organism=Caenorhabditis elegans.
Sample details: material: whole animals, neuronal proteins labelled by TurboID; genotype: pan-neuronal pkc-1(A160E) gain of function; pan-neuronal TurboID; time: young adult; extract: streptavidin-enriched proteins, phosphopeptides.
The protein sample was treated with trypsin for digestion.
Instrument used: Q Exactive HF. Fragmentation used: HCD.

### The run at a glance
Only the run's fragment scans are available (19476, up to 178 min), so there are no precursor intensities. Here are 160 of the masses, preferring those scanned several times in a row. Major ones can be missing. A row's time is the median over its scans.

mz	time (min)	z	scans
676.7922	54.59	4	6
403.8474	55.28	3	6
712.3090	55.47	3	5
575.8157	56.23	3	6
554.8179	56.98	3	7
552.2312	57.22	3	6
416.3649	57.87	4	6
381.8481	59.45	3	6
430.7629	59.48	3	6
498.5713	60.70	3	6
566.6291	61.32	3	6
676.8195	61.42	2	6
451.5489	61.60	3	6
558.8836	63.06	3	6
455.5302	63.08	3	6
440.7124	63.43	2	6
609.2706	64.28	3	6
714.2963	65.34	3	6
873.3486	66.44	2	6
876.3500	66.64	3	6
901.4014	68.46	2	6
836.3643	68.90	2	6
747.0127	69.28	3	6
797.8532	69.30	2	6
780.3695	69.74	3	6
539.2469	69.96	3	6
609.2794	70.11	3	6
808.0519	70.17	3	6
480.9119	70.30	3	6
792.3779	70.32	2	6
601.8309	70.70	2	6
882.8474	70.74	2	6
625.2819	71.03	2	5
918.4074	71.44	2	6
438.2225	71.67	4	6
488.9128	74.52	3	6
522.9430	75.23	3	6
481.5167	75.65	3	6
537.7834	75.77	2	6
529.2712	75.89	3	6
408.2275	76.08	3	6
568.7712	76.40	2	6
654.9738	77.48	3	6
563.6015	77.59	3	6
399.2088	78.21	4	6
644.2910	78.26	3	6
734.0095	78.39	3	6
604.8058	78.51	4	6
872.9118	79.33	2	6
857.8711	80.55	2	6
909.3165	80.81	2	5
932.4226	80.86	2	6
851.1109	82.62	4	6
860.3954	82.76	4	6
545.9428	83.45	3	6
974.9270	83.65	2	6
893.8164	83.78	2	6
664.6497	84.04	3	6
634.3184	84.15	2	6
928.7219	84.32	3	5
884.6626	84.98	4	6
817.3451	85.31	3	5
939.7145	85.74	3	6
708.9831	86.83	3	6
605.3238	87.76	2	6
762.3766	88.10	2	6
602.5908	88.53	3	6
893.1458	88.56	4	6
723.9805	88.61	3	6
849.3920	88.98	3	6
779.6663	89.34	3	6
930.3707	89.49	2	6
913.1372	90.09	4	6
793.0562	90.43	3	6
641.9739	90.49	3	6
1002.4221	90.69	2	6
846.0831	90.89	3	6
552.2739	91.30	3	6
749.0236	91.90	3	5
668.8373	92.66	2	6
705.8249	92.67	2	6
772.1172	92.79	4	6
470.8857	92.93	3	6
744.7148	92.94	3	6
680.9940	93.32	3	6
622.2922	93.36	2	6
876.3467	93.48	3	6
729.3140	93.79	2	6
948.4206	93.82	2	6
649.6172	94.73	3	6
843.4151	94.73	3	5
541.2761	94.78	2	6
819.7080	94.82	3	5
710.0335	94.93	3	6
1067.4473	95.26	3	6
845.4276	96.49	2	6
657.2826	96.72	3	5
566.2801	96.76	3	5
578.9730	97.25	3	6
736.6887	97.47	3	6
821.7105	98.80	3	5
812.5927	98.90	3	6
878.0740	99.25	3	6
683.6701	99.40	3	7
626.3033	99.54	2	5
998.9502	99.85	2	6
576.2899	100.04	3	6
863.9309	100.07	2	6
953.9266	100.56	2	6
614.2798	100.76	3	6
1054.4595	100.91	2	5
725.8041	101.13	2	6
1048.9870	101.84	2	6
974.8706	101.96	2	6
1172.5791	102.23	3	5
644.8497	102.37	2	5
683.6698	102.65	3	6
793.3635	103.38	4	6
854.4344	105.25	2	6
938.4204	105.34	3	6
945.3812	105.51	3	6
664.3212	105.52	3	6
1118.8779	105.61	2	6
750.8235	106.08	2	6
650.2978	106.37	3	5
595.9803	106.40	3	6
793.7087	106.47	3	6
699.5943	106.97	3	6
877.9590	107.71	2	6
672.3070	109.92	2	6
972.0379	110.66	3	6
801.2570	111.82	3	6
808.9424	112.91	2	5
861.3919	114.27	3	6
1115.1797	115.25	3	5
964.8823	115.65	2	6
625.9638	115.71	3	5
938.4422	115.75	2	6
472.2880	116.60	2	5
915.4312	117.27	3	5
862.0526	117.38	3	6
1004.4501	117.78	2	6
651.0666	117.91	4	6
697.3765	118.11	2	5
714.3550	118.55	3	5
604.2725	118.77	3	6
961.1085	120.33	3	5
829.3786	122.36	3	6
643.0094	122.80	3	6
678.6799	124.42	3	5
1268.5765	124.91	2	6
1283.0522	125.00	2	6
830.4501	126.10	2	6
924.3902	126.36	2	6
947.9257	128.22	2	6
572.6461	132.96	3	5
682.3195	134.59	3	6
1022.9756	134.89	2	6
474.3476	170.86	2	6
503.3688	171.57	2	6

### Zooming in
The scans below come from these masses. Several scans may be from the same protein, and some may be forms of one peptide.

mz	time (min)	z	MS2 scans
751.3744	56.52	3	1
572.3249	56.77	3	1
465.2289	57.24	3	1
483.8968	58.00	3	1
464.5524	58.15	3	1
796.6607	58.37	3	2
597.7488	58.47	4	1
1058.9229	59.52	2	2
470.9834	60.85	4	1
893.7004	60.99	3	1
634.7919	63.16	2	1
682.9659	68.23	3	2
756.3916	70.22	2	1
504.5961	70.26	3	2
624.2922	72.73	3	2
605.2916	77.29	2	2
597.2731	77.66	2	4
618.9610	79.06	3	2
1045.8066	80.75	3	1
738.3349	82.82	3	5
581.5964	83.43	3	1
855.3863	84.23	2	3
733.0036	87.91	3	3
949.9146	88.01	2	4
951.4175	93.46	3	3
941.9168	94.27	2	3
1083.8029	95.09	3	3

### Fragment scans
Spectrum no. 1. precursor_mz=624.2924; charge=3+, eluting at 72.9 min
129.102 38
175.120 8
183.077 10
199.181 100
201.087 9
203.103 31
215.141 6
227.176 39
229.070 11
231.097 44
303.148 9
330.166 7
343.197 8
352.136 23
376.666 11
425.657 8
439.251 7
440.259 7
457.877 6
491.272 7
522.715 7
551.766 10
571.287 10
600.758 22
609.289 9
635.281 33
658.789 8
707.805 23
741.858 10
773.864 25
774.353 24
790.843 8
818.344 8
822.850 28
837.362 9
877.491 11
Annotation:
175.120  y1
635.281  y5
522.715  y8 2+
600.758  y10 2+
707.805  y12 2+
822.850  y14 2+
227.176  b2
571.287  y5-CH4SO
818.344  y7-H3PO4
551.766  y10-H3PO4 2+
609.289  y11-H3PO4 2+
773.864  y14-H3PO4 2+
439.251  b4-H2O
199.181  a2
203.103  int TE-CO
215.141  int LT
231.097  int TE
330.166  int TEV
Suggested sequence: ILTEVDGVKNS(ph)PEM(ox)SR - 99%
Protein: Protein tincar (CELE_K09F5.6, A0A5E4LWH3)

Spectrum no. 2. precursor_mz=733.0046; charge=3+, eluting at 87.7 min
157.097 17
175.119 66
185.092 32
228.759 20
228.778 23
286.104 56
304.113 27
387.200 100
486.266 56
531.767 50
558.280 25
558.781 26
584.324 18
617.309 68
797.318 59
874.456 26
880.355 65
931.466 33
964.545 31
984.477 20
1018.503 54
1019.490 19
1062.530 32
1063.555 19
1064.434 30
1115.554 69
Annotation:
175.119  y1
387.200  y3
486.266  y4
617.309  y5
931.466  y9
1018.503  y10
1115.554  y11
558.280  y11 2+
797.318  b7
880.355  b8-H2O
984.477  b10-H3PO4
1064.434  b10-H2O
157.097  int PS-CO
185.092  int PS
558.781  y11 2+ iso1
Suggested sequence: SARS(ph)SLDTPSPSGGSLMVPDR - 40%; alternatively SARSS(ph)LDTPSPSGGSLMVPDR - 40%; alternatively S(ph)ARSSLDTPSPSGGSLMVPDR - 20%
Localization is not certain.
Protein: 1-phosphatidylinositol 4,5-bisphosphate phosphodiesterase beta egl-8 (egl-8, G5EBH0)

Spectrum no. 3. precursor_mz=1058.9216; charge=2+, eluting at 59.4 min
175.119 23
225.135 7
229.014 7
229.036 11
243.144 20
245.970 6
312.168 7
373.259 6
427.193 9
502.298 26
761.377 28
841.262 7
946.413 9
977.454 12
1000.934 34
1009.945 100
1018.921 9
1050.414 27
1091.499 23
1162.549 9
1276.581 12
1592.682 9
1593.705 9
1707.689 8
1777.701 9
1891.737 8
Annotation:
175.119  y1
373.259  y3
502.298  y4
761.377  y7
977.454  y9
1091.499  y10
1162.549  y11
1276.581  y12
1592.682  y15
1707.689  y16
243.144  b2
841.262  b7
225.135  b2-H2O
312.168  b3-H3PO4
427.193  b4-H3PO4
1009.945  parent-H3PO4 2+
1050.414  parent-NH3 2+
Suggested sequence: KNS(ph)DSNDNANSEGSDEVVR - 95%
Protein: Mammalian cell Death Associated Protein related (dap-1, Q22850)

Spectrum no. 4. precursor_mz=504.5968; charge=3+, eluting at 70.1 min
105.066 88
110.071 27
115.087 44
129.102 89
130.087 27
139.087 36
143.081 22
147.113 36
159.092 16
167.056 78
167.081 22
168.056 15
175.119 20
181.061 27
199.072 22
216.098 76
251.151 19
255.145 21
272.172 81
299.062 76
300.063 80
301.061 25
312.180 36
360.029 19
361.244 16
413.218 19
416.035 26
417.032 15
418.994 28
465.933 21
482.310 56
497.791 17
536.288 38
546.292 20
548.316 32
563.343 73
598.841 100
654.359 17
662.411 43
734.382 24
Annotation:
147.113  y1
361.244  y3
563.343  y5
662.411  y6
143.081  b2
129.102  y1-H2O
130.087  y1-NH3
115.087  a2
Suggested sequence: AAKVDS(ph)PTVTTTLK - 90%
Protein: Kinesin light chain (klc-2, P46822)

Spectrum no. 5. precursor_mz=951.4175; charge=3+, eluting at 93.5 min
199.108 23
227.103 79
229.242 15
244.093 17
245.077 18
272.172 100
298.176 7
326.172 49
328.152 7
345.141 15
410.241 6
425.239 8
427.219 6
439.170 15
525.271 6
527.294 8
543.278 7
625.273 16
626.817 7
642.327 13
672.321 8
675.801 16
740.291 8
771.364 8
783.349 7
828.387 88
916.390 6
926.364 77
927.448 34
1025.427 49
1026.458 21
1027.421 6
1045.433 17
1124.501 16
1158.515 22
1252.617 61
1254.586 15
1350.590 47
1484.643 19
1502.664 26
Annotation:
272.172  y2
439.170  y3
625.273  y5
740.291  y6
926.364  y8
1025.427  y9
1124.501  y10
1350.590  y12
675.801  y12 2+
543.278  b5
672.321  b6
916.390  b8
1045.433  b9
1158.515  b10
1502.664  b13
527.294  y5-H3PO4
642.327  y6-H3PO4
771.364  y7-H3PO4
828.387  y8-H3PO4
927.448  y9-H3PO4
1252.617  y12-H3PO4
626.817  y12-H3PO4 2+
410.241  b4-H2O
525.271  b5-H2O
328.152  b6-NH3 2+
783.349  b7-H2O
1027.421  b9-H2O
1484.643  b13-H2O
199.108  int TP
227.103  int PE
244.093  int NE
245.077  int DE
326.172  int PEV
345.141  int NET
425.239  int PEVV
427.219  int TPEV
Suggested sequence: EGKLDEEDELNETPEVVGEDSVS(ph)PR - 98%
Protein: 1-phosphatidylinositol 4,5-bisphosphate phosphodiesterase beta egl-8 (egl-8, G5EBH0)

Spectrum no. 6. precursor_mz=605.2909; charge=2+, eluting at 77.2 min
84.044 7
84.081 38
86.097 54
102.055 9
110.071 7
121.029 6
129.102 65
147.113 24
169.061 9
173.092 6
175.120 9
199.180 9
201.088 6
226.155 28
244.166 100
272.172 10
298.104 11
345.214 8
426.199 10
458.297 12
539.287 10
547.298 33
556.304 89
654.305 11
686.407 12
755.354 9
Annotation:
147.113  y1
244.166  y2
345.214  y3
458.297  y4
686.407  y6
129.102  y1-H2O
226.155  y2-H2O
169.061  b2-H3PO4
298.104  b3-H3PO4
426.199  b4-H3PO4
539.287  b5-H3PO4
654.305  b6-H3PO4
556.304  parent-H3PO4 2+
84.044  immonium E-H2O
84.081  immonium K-NH3
86.097  immonium L/I
102.055  immonium E
Suggested sequence: (ac)-S(ph)GEKIDITPK - 99%
Protein: peptidylprolyl isomerase (fkb-6, O45418)

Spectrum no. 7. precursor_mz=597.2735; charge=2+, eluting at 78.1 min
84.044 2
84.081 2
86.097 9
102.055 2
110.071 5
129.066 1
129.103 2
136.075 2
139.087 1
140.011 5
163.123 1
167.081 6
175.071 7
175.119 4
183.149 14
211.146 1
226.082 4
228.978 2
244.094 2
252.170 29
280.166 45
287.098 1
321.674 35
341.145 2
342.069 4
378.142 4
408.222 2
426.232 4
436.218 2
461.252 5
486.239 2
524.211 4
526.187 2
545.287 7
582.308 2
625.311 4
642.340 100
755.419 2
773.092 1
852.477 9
Annotation:
175.119  y1
545.287  y4
642.340  y5
321.674  y5 2+
755.419  y6
852.477  y7
175.071  b2
342.069  b3
625.311  y5-NH3
461.252  y8-H3PO4 2+
244.094  b3-H3PO4
341.145  b4-H3PO4
183.149  int PI-CO
211.146  int PI
378.142  int S(ph)PI
86.097  immonium L/I
Suggested sequence: SSS(ph)PIPPLC(cam)R - 99%
Protein: Gamma-aminobutyric acid receptor subunit beta (gab-1, O18276)

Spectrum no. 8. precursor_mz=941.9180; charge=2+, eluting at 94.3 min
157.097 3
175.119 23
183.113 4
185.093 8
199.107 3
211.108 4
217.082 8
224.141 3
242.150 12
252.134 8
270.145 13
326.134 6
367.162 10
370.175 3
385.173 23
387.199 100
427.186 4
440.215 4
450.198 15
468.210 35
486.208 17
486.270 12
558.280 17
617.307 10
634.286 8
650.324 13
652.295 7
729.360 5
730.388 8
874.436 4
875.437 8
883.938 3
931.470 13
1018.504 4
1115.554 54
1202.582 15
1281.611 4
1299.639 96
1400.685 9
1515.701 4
Annotation:
175.119  y1
387.199  y3
486.270  y4
617.307  y5
730.388  y6
874.436  y8
931.470  y9
1018.504  y10
1115.554  y11
558.280  y11 2+
1202.582  y12
1299.639  y13
650.324  y13 2+
1400.685  y14
1515.701  y15
370.175  y3-NH3
1281.611  y13-H2O
270.145  b3-H3PO4
385.173  b4-H3PO4
157.097  int PS-CO
185.093  int PS
199.107  int TP
217.082  int DT
Suggested sequence: SS(ph)LDTPSPSGGSLMVPDR - 55%; alternatively S(ph)SLDTPSPSGGSLMVPDR - 40%
Localization is not certain.
Protein: 1-phosphatidylinositol 4,5-bisphosphate phosphodiesterase beta egl-8 (egl-8, G5EBH0)

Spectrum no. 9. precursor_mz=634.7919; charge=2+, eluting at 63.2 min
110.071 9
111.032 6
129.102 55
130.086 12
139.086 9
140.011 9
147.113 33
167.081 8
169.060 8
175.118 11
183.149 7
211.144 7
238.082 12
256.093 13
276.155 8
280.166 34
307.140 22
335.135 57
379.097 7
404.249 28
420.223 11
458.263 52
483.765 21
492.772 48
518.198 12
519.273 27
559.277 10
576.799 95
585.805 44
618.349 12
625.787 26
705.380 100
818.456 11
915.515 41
Annotation:
147.113  y1
276.155  y2
404.249  y3
519.273  y4
618.349  y5
705.380  y6
818.456  y7
915.515  y8
458.263  y8 2+
129.102  y1-H2O
130.086  y1-NH3
492.772  y9-H3PO4 2+
169.060  b2-H2O
256.093  b3-H3PO4
585.805  parent-H3PO4 2+
625.787  parent-H2O 2+
183.149  int PL-CO
211.144  int PL
Suggested sequence: EGS(ph)PLSVDKEK - 99%
Protein: Prion-like-(Q/N-rich)-domain-bearing protein (pqn-15, P91094)

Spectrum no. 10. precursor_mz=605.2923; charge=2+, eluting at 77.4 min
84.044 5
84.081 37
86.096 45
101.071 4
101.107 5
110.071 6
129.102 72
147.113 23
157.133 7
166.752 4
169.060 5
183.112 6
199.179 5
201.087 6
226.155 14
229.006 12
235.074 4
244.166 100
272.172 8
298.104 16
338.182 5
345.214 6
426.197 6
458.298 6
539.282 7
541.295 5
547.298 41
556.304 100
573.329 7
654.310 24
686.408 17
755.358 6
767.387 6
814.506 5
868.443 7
The same precursor as scan 6 and at about the same time. Shared peaks include that scan's y1, y2, y3, y4 and y6.
Annotation:
147.113  y1
244.166  y2
345.214  y3
458.298  y4
573.329  y5
686.408  y6
814.506  y7
129.102  y1-H2O
226.155  y2-H2O
169.060  b2-H3PO4
298.104  b3-H3PO4
426.197  b4-H3PO4
539.282  b5-H3PO4
654.310  b6-H3PO4
767.387  b7-H3PO4
868.443  b8-H3PO4
556.304  parent-H3PO4 2+
84.044  immonium E-H2O
84.081  immonium K-NH3
86.096  immonium L/I
101.107  immonium K
Suggested sequence: (ac)-S(ph)GEKIDITPK - 99%
Protein: peptidylprolyl isomerase (fkb-6, O45418)

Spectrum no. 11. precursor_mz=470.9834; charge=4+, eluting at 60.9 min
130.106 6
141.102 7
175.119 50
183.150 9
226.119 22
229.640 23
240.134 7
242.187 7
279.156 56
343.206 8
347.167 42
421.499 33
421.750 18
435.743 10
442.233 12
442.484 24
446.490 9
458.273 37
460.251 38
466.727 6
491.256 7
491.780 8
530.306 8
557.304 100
Annotation:
175.119  y1
347.167  y3
460.251  y4
557.304  y5
279.156  y5 2+
343.206  y6 2+
435.743  y8 2+
242.187  b2
491.256  y9-H2O 2+
446.490  parent-H3PO4 4+
466.727  parent-NH3 4+
Suggested sequence: KLSES(ph)EKEANKPLGDR - 45%; alternatively KLS(ph)ESEKEANKPLGDR - 45%
Localization is not certain.
Protein: Small-subunit processome Utp12 domain-containing protein (CELE_T10B5.3, O76407)

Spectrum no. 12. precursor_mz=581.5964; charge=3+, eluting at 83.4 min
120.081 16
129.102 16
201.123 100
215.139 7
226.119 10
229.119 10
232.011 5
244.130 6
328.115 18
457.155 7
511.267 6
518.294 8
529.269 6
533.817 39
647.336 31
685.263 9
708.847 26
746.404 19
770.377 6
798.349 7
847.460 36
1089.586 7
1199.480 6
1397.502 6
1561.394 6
Annotation:
518.294  y4
647.336  y5
746.404  y6
847.460  y7
1089.586  y9
229.119  b2
129.102  y1-H2O
708.847  y12-H3PO4 2+
685.263  b6-H3PO4
798.349  b7-H3PO4
201.123  a2
215.139  int IT
Suggested sequence: DLT(ph)DEEITVEENKK - 99%
Protein: Histone acetyltransferase lsy-12 (lsy-12, K8ERR8)

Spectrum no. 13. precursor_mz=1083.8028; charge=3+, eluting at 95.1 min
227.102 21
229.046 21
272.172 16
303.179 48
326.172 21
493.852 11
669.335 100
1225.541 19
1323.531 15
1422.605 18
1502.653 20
Annotation:
303.179  y2
669.335  y6
1323.531  y12
1422.605  y13
1502.653  b13
1225.541  y12-H3PO4
227.102  int PE
326.172  int PEV
Suggested sequence: EGKLDEEDELNETPEVVGEDSVS(ph)PPGDQR - 50%; alternatively EGKLDEEDELNETPEVVGEDS(ph)VSPPGDQR - 10%
Localization is not certain.
Protein: a variant or close relative of 1-phosphatidylinositol 4,5-bisphosphate phosphodiesterase beta egl-8 (egl-8, G5EBH0), if the peptide is right

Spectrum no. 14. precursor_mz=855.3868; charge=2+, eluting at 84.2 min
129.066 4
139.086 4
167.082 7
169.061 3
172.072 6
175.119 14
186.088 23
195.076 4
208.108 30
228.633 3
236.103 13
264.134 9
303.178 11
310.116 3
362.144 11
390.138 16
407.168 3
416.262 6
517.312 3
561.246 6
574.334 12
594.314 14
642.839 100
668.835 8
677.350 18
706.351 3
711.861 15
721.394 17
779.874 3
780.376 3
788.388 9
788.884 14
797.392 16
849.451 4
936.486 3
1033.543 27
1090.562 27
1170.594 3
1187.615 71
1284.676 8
Annotation:
175.119  y1
303.178  y2
416.262  y3
517.312  y4
574.334  y5
721.394  y6
849.451  y7
936.486  y8
1033.543  y9
1090.562  y10
1187.615  y11
594.314  y11 2+
1284.676  y12
642.839  y12 2+
172.072  b2
1170.594  y11-NH3
677.350  y13-H3PO4 2+
Suggested sequence: GNSS(ph)PPGPSQFGTIQR - 95%; alternatively GNS(ph)SPPGPSQFGTIQR - 5%
Localization is not certain.
Protein: Protein tincar (CELE_K09F5.6, A0A5E4LWH3)

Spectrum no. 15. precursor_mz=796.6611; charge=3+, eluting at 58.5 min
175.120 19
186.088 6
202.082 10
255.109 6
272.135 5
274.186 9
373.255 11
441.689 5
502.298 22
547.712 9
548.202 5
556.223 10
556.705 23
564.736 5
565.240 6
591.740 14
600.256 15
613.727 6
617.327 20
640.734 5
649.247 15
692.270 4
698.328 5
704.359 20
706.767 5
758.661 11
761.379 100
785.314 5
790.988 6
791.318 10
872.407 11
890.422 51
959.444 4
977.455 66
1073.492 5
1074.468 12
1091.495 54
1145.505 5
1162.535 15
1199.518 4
Relative to scan 3, the neutral mass is about 271.13 Da heavier. Shared peaks include scan 3's y1, y3, y4, y7, y9, y10 and y11.
Annotation:
175.120  y1
274.186  y2
373.255  y3
502.298  y4
617.327  y5
704.359  y6
761.379  y7
890.422  y8
977.455  y9
1091.495  y10
1162.535  y11
272.135  b2
556.705  b9 2+
613.727  b10 2+
649.247  b11 2+
872.407  y8-H2O
959.444  y9-H2O
1073.492  y10-H2O
1074.468  y10-NH3
1145.505  y11-NH3
255.109  b2-NH3
698.328  b6-H3PO4
564.736  b10-H3PO4 2+
600.256  b11-H3PO4 2+
640.734  b11-NH3 2+
790.988  parent-NH3 3+
186.088  int NA
202.082  int SN
565.240  b10-H3PO4 2+ iso1
791.318  parent-NH3 3+ iso1
Suggested sequence: DRKNS(ph)DSNDNANSEGSDEVVR - 65%; alternatively DRKNSDS(ph)NDNANSEGSDEVVR - 35%
Localization is not certain.
Protein: Mammalian cell Death Associated Protein related (dap-1, Q22850)

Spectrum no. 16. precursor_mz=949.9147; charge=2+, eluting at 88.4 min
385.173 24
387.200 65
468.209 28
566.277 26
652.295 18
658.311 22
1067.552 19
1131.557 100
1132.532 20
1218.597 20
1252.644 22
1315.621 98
Annotation:
387.200  y3
1131.557  y11
566.277  y11 2+
1218.597  y12
1315.621  y13
658.311  y13 2+
1067.552  y11-CH4SO
385.173  b4-H3PO4
Suggested sequence: SS(ph)LDTPSPSGGSLM(ox)VPDR - 45%; alternatively S(ph)SLDTPSPSGGSLM(ox)VPDR - 30%; alternatively SSLDT(ph)PSPSGGSLM(ox)VPDR - 15%
Localization is not certain.
Protein: 1-phosphatidylinositol 4,5-bisphosphate phosphodiesterase beta egl-8 (egl-8, G5EBH0)

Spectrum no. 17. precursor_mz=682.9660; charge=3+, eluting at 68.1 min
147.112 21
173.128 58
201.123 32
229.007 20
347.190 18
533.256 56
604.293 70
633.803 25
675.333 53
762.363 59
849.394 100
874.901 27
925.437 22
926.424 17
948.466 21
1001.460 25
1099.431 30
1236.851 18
Annotation:
147.112  y1
347.190  y3
533.256  y5
604.293  y6
675.333  y7
762.363  y8
849.394  y9
948.466  y10
201.123  b2
1099.431  b9
874.901  y17-H3PO4 2+
1001.460  b9-H3PO4
173.128  a2
Suggested sequence: VTS(ph)TSREEEVSSAAGEEAK - 40%; alternatively VTSTS(ph)REEEVSSAAGEEAK - 35%; alternatively VTST(ph)SREEEVSSAAGEEAK - 20%
Localization is not certain.
Protein: CARD domain-containing protein (cccp-1, Q8I0Z1)

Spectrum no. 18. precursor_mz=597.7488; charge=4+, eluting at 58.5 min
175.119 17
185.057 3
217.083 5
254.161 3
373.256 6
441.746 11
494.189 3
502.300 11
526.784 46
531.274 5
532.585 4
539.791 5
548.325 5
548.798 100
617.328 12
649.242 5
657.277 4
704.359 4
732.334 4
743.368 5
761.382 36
Annotation:
175.119  y1
373.256  y3
502.300  y4
617.328  y5
704.359  y6
761.382  y7
649.242  b11 2+
743.368  y7-H2O
657.277  b12-H3PO4 2+
Suggested sequence: DRKNS(ph)DSNDNANSEGSDEVVR - 45%; alternatively DRKNSDS(ph)NDNANSEGSDEVVR - 40%
Localization is not certain.
Protein: Mammalian cell Death Associated Protein related (dap-1, Q22850)

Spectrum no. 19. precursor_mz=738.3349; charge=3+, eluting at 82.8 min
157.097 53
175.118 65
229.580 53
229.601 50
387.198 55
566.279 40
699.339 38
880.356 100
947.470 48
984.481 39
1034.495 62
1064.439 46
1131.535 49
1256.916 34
Annotation:
175.118  y1
387.198  y3
947.470  y9
1034.495  y10
1131.535  y11
566.279  y11 2+
699.339  b7-H3PO4
880.356  b8-H2O
984.481  b10-H3PO4
1064.439  b10-H2O
Suggested sequence: SARSS(ph)LDTPSPSGGSLM(ox)VPDR - 35%; alternatively SARS(ph)SLDTPSPSGGSLM(ox)VPDR - 30%; alternatively S(ph)ARSSLDTPSPSGGSLM(ox)VPDR - 25%
Localization is not certain.
Protein: 1-phosphatidylinositol 4,5-bisphosphate phosphodiesterase beta egl-8 (egl-8, G5EBH0)

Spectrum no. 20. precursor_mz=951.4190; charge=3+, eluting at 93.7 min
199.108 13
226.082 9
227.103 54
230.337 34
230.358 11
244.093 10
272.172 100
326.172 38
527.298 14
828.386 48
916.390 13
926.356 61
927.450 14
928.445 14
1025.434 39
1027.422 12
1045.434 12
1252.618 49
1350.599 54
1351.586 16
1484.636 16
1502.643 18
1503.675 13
The same precursor as scan 5 and at about the same time. The peaks in common include scan 5's b8, b9, b13, y2, y8, y9 and y12.
Annotation:
272.172  y2
926.356  y8
1025.434  y9
1350.599  y12
916.390  b8
1045.434  b9
1502.643  b13
527.298  y5-H3PO4
828.386  y8-H3PO4
927.450  y9-H3PO4
1252.618  y12-H3PO4
1027.422  b9-H2O
1484.636  b13-H2O
199.108  int TP
226.082  int NE-H2O
227.103  int PE
244.093  int NE
326.172  int PEV
928.445  y9-H3PO4 iso1
Suggested sequence: EGKLDEEDELNETPEVVGEDSVS(ph)PR - 80%; alternatively EGKLDEEDELNETPEVVGEDS(ph)VSPR - 10%
Localization is not certain.
Protein: 1-phosphatidylinositol 4,5-bisphosphate phosphodiesterase beta egl-8 (egl-8, G5EBH0)

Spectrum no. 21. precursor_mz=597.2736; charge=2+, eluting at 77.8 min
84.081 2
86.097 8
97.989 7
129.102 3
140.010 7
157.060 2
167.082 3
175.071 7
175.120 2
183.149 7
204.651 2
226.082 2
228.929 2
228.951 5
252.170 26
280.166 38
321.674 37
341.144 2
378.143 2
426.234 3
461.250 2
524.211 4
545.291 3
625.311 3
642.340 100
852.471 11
The same precursor as scan 7 and at about the same time. Shared peaks include scan 7's b2, y1, y4, y5, y5 2+ and y7.
Annotation:
175.120  y1
545.291  y4
642.340  y5
321.674  y5 2+
852.471  y7
175.071  b2
625.311  y5-NH3
461.250  y8-H3PO4 2+
157.060  b2-H2O
341.144  b4-H3PO4
378.143  int S(ph)PI
86.097  immonium L/I
Suggested sequence: SSS(ph)PIPPLC(cam)R - 99%
Protein: Gamma-aminobutyric acid receptor subunit beta (gab-1, O18276)

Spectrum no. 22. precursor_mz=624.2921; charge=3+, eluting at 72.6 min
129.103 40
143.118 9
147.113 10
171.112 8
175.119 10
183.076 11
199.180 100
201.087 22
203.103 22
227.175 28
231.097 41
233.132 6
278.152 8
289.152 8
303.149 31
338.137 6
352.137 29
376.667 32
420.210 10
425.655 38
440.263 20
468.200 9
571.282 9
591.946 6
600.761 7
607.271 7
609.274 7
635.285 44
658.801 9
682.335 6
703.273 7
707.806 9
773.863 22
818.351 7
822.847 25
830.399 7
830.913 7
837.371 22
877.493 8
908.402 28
Same precursor as scan 1 and at about the same time. The peaks in common include scan 1's b2, y1, y5, y10 2+, y12 2+ and y14 2+.
Annotation:
175.119  y1
635.285  y5
600.761  y10 2+
707.806  y12 2+
822.847  y14 2+
227.175  b2
571.282  y5-CH4SO
818.351  y7-H3PO4
609.274  y11-H3PO4 2+
773.863  y14-H3PO4 2+
830.399  y15-H3PO4 2+
658.801  b12-NH3 2+
199.180  a2
Suggested sequence: ILTEVDGVKNS(ph)PEM(ox)SR - 99%
Protein: Protein tincar (CELE_K09F5.6, A0A5E4LWH3)

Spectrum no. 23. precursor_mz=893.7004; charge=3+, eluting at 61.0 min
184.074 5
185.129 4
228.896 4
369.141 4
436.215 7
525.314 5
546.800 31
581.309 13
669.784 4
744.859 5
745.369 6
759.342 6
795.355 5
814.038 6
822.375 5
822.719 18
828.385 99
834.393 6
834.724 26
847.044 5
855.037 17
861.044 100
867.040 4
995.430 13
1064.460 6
Annotation:
436.215  y4
795.355  y7
995.430  y9
525.314  b5
546.800  b10 2+
759.342  b13 2+
1064.460  y10-H3PO4
581.309  b11-H3PO4 2+
861.044  parent-H3PO4 3+
Suggested sequence: AVTPRPQRADS(ph)EES(ph)AETEESSSR - 90%
Protein: Nucleolar protein dao-5 (dao-5, Q9XVS4)

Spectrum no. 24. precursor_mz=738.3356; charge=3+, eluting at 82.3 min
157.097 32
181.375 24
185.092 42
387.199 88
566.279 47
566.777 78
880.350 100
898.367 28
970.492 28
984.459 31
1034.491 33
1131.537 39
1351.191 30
Annotation:
387.199  y3
1034.491  y10
1131.537  y11
566.279  y11 2+
898.367  b8
970.492  y10-CH4SO
880.350  b8-H2O
984.459  b10-H3PO4
157.097  int PS-CO
185.092  int PS
Suggested sequence: SARSS(ph)LDTPSPSGGSLM(ox)VPDR - 20%; alternatively SARS(ph)SLDTPSPSGGSLM(ox)VPDR - 15%; alternatively S(ph)ARSSLDTPSPSGGSLM(ox)VPDR - 15%; alternatively SARSSLDT(ph)PSPSGGSLM(ox)VPDR - 10%
Localization is not certain.
Protein: 1-phosphatidylinositol 4,5-bisphosphate phosphodiesterase beta egl-8 (egl-8, G5EBH0), if the peptide is right

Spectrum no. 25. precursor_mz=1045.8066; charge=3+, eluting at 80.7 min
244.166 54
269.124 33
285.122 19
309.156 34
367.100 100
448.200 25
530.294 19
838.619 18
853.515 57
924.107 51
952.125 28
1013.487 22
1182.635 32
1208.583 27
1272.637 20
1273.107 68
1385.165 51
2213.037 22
Annotation:
244.166  y2
530.294  y5
853.515  y8
1182.635  y11
1208.583  y23 2+
1385.165  y27 2+
367.100  b3
269.124  b3-H3PO4
Suggested sequence: NAT(ph)PQGAGSETSSNAEDKQEEAPILTNAPK - 60%
Protein: Histone-lysine N-methyltransferase mes-4 (mes-4, Q9NH52), if the peptide is right

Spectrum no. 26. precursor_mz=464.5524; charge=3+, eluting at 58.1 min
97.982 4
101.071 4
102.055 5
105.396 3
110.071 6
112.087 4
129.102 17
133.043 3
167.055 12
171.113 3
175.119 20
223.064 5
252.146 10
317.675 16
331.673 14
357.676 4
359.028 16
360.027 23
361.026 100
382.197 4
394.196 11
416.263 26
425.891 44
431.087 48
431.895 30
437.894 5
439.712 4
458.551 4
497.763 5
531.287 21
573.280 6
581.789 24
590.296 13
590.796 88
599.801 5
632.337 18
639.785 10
Annotation:
175.119  y1
416.263  y3
531.287  y4
632.337  y5
639.785  y10 2+
171.113  b2
497.763  y8-H3PO4 2+
590.796  y10-H3PO4 2+
331.673  b6-H3PO4 2+
382.197  b7-H3PO4 2+
439.712  b8-H3PO4 2+
431.895  parent-H3PO4 3+
458.551  parent-H2O 3+
101.071  immonium Q
102.055  immonium E
110.071  immonium H
112.087  immonium R-NH3
Suggested sequence: IGERS(ph)HTDLQR - 99%
Protein: Sodium/hydrogen exchanger (nhx-4, G5EDU2)

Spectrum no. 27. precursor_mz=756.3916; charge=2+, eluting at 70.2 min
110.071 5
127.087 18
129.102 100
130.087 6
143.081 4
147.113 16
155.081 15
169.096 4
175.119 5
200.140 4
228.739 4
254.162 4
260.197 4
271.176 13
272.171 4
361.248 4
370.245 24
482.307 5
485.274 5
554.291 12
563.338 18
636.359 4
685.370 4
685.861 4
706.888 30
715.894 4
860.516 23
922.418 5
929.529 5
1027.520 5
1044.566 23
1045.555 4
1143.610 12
The same neutral mass as scan 4, in a different charge state and at about the same time. Shared peaks include that scan's b2, y1, y3 and y5.
Annotation:
147.113  y1
260.197  y2
361.248  y3
563.338  y5
860.516  y8
1027.520  y9
143.081  b2
271.176  b3
370.245  b4
485.274  b5
129.102  y1-H2O
130.087  y1-NH3
929.529  y9-H3PO4
1044.566  y10-H3PO4
1143.610  y11-H3PO4
636.359  y12-H3PO4 2+
554.291  b6-H3PO4
200.140  int AK
Suggested sequence: AAKVDS(ph)PTVTTTLK - 98%
Protein: Kinesin light chain (klc-2, P46822)

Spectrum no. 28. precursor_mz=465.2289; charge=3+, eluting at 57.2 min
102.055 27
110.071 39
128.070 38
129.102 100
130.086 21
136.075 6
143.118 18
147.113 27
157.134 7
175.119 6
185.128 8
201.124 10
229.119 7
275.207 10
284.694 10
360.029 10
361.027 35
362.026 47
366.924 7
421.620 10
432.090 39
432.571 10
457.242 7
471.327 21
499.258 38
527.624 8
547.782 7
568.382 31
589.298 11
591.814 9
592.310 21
Annotation:
147.113  y1
275.207  y2
471.327  y4
568.382  y5
284.694  y5 2+
185.128  b2
129.102  y1-H2O
130.086  y1-NH3
591.814  y12-H3PO4 2+
157.134  a2
432.571  parent-H3PO4 3+
102.055  immonium E
Suggested sequence: IAS(ph)SSGNEPPVKK - 40%; alternatively IASS(ph)SGNEPPVKK - 35%; alternatively IASSS(ph)GNEPPVKK - 20%
Localization is not certain.
Protein: Nucleolar protein dao-5 (dao-5, Q9XVS4)

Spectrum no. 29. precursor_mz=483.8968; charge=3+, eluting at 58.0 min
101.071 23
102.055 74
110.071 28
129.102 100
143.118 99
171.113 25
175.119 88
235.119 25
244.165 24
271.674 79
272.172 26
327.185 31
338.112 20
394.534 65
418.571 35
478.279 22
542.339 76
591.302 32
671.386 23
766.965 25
Annotation:
175.119  y1
542.339  y5
271.674  y5 2+
671.386  y6
171.113  b2
338.112  b3
591.302  y11-H3PO4 2+
143.118  a2
101.071  immonium Q
102.055  immonium E
Suggested sequence: AVS(ph)PTQDEPAAKR - 80%; alternatively AVSPT(ph)QDEPAAKR - 10%
Localization is not certain.
Protein: RING-type domain-containing protein (CELE_T20F5.6, P91482)

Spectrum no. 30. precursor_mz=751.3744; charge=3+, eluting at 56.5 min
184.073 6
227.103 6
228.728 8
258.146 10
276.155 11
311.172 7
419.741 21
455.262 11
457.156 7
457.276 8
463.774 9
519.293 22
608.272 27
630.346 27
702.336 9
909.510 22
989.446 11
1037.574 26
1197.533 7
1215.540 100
Annotation:
276.155  y2
630.346  y5
989.446  y8
1215.540  y10
608.272  y10 2+
258.146  b2
457.276  b4
419.741  b9 2+
909.510  b10
455.262  b10 2+
1037.574  b11
519.293  b11 2+
1197.533  y10-H2O
311.172  b3-H2O
227.103  int PE
457.156  int PEDD
Suggested sequence: KEAKPAAAAAQPEDDEPKEEK - 90%
Protein: Probable elongation factor 1-gamma (eef-1G, P54412)

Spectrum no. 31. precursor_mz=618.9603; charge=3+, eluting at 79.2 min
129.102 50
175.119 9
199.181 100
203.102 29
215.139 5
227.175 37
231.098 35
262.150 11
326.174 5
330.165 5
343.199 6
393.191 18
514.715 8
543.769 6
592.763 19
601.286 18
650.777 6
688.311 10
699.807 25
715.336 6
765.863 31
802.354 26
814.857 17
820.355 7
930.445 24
Against scan 22, the neutral mass is about 16.00 Da lighter. Shared peaks include scan 22's b2 and y1. Moved by the same mass, divided by the ion's charge: that scan's y10 2+ to 592.763, y12 2+ to 699.807, y14 2+ to 814.857.
Annotation:
175.119  y1
262.150  y2
393.191  y3
514.715  y8 2+
592.763  y10 2+
699.807  y12 2+
814.857  y14 2+
227.175  b2
688.311  y6-H3PO4
802.354  y7-H3PO4
930.445  y8-H3PO4
543.769  y10-H3PO4 2+
715.336  y13-H3PO4 2+
765.863  y14-H3PO4 2+
199.181  a2
203.102  int TE-CO
215.139  int LT
231.098  int TE
330.165  int TEV
Suggested sequence: ILTEVDGVKNS(ph)PEMSR - 99%
Protein: Protein tincar (CELE_K09F5.6, A0A5E4LWH3)

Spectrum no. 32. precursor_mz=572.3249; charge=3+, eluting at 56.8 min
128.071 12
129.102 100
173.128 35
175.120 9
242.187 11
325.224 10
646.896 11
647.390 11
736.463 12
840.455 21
Annotation:
840.455  y8
646.896  y12 2+
242.187  b2
129.102  y1-H2O
325.224  b3-H3PO4
Suggested sequence: KLT(ph)PVKKPAQTPAQK - 60%
Protein: Nucleolar protein dao-5 (dao-5, Q9XVS4), if the peptide is right

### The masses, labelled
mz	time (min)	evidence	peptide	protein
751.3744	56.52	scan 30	KEAKPAAAAAQPEDDEPKEEK	eef-1G
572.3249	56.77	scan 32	KLT(ph)PVKKPAQTPAQK (uncertain)	dao-5, if the peptide is right
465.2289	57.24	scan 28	IAS(ph)SSGNEPPVKK (site uncertain)	dao-5
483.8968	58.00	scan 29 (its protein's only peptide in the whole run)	AVS(ph)PTQDEPAAKR (site uncertain)	RING-type domain-containing protein (P91482) (rests on one peptide)
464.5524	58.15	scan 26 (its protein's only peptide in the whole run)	IGERS(ph)HTDLQR	nhx-4 (rests on one peptide)
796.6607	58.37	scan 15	DRKNS(ph)DSNDNANSEGSDEVVR (site uncertain)	dap-1
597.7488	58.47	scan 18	DRKNS(ph)DSNDNANSEGSDEVVR (site uncertain)	dap-1
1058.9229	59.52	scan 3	KNS(ph)DSNDNANSEGSDEVVR	dap-1
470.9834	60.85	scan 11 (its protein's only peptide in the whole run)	KLSES(ph)EKEANKPLGDR (site uncertain)	Small-subunit processome Utp12 domain-containing protein (O76407) (rests on one peptide)
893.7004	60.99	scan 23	AVTPRPQRADS(ph)EES(ph)AETEESSSR	dao-5
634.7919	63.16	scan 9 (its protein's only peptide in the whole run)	EGS(ph)PLSVDKEK	pqn-15 (rests on one peptide)
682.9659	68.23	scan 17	VTS(ph)TSREEEVSSAAGEEAK (site uncertain)	cccp-1
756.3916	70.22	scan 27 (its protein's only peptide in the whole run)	AAKVDS(ph)PTVTTTLK	klc-2 (rests on one peptide)
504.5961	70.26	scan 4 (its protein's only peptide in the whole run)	AAKVDS(ph)PTVTTTLK	klc-2 (rests on one peptide)
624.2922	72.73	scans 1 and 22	ILTEVDGVKNS(ph)PEM(ox)SR	Protein tincar (A0A5E4LWH3)
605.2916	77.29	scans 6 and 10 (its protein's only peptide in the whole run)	(ac)-S(ph)GEKIDITPK	fkb-6 (rests on one peptide)
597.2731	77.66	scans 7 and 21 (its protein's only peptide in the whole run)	SSS(ph)PIPPLC(cam)R	gab-1 (rests on one peptide)
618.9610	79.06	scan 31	ILTEVDGVKNS(ph)PEMSR	Protein tincar (A0A5E4LWH3)
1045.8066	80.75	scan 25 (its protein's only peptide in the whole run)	NAT(ph)PQGAGSETSSNAEDKQEEAPILTNAPK (uncertain)	mes-4, if the peptide is right (rests on one peptide)
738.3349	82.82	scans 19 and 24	SARSS(ph)LDTPSPSGGSLM(ox)VPDR (site uncertain)	egl-8
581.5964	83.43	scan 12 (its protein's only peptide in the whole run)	DLT(ph)DEEITVEENKK	lsy-12 (rests on one peptide)
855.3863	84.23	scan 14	GNSS(ph)PPGPSQFGTIQR (site uncertain)	Protein tincar (A0A5E4LWH3)
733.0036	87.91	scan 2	SARS(ph)SLDTPSPSGGSLMVPDR (site uncertain)	egl-8
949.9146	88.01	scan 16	SS(ph)LDTPSPSGGSLM(ox)VPDR (site uncertain)	egl-8
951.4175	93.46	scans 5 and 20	EGKLDEEDELNETPEVVGEDSVS(ph)PR	egl-8
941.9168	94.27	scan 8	SS(ph)LDTPSPSGGSLMVPDR (site uncertain)	egl-8
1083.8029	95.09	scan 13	EGKLDEEDELNETPEVVGEDSVS(ph)PPGDQR (uncertain)	a variant or close relative of egl-8, if the peptide is right

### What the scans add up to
- Scans 1, 14, 22 and 31: 2 peptides of Protein tincar (CELE_K09F5.6, A0A5E4LWH3). These scans cover residues 526-541 and 578-593 of its 919 residues.
- Scans 2, 5, 8, 16, 19 and 20: 3 peptides of 1-phosphatidylinositol 4,5-bisphosphate phosphodiesterase beta egl-8 (egl-8, G5EBH0). These scans cover residues 508-532 and 582-602 of its 1431 residues. Scans 13 and 24 may belong here too.
- Scans 3, 15 and 18: 2 peptides of Mammalian cell Death Associated Protein related (dap-1, Q22850). These scans cover residues 31-51 of its 105 residues.
- Scans 23 and 28: 2 peptides of Nucleolar protein dao-5 (dao-5, Q9XVS4). These scans cover residues 62-74 and 848-870 of its 971 residues. Scan 32 may belong here too.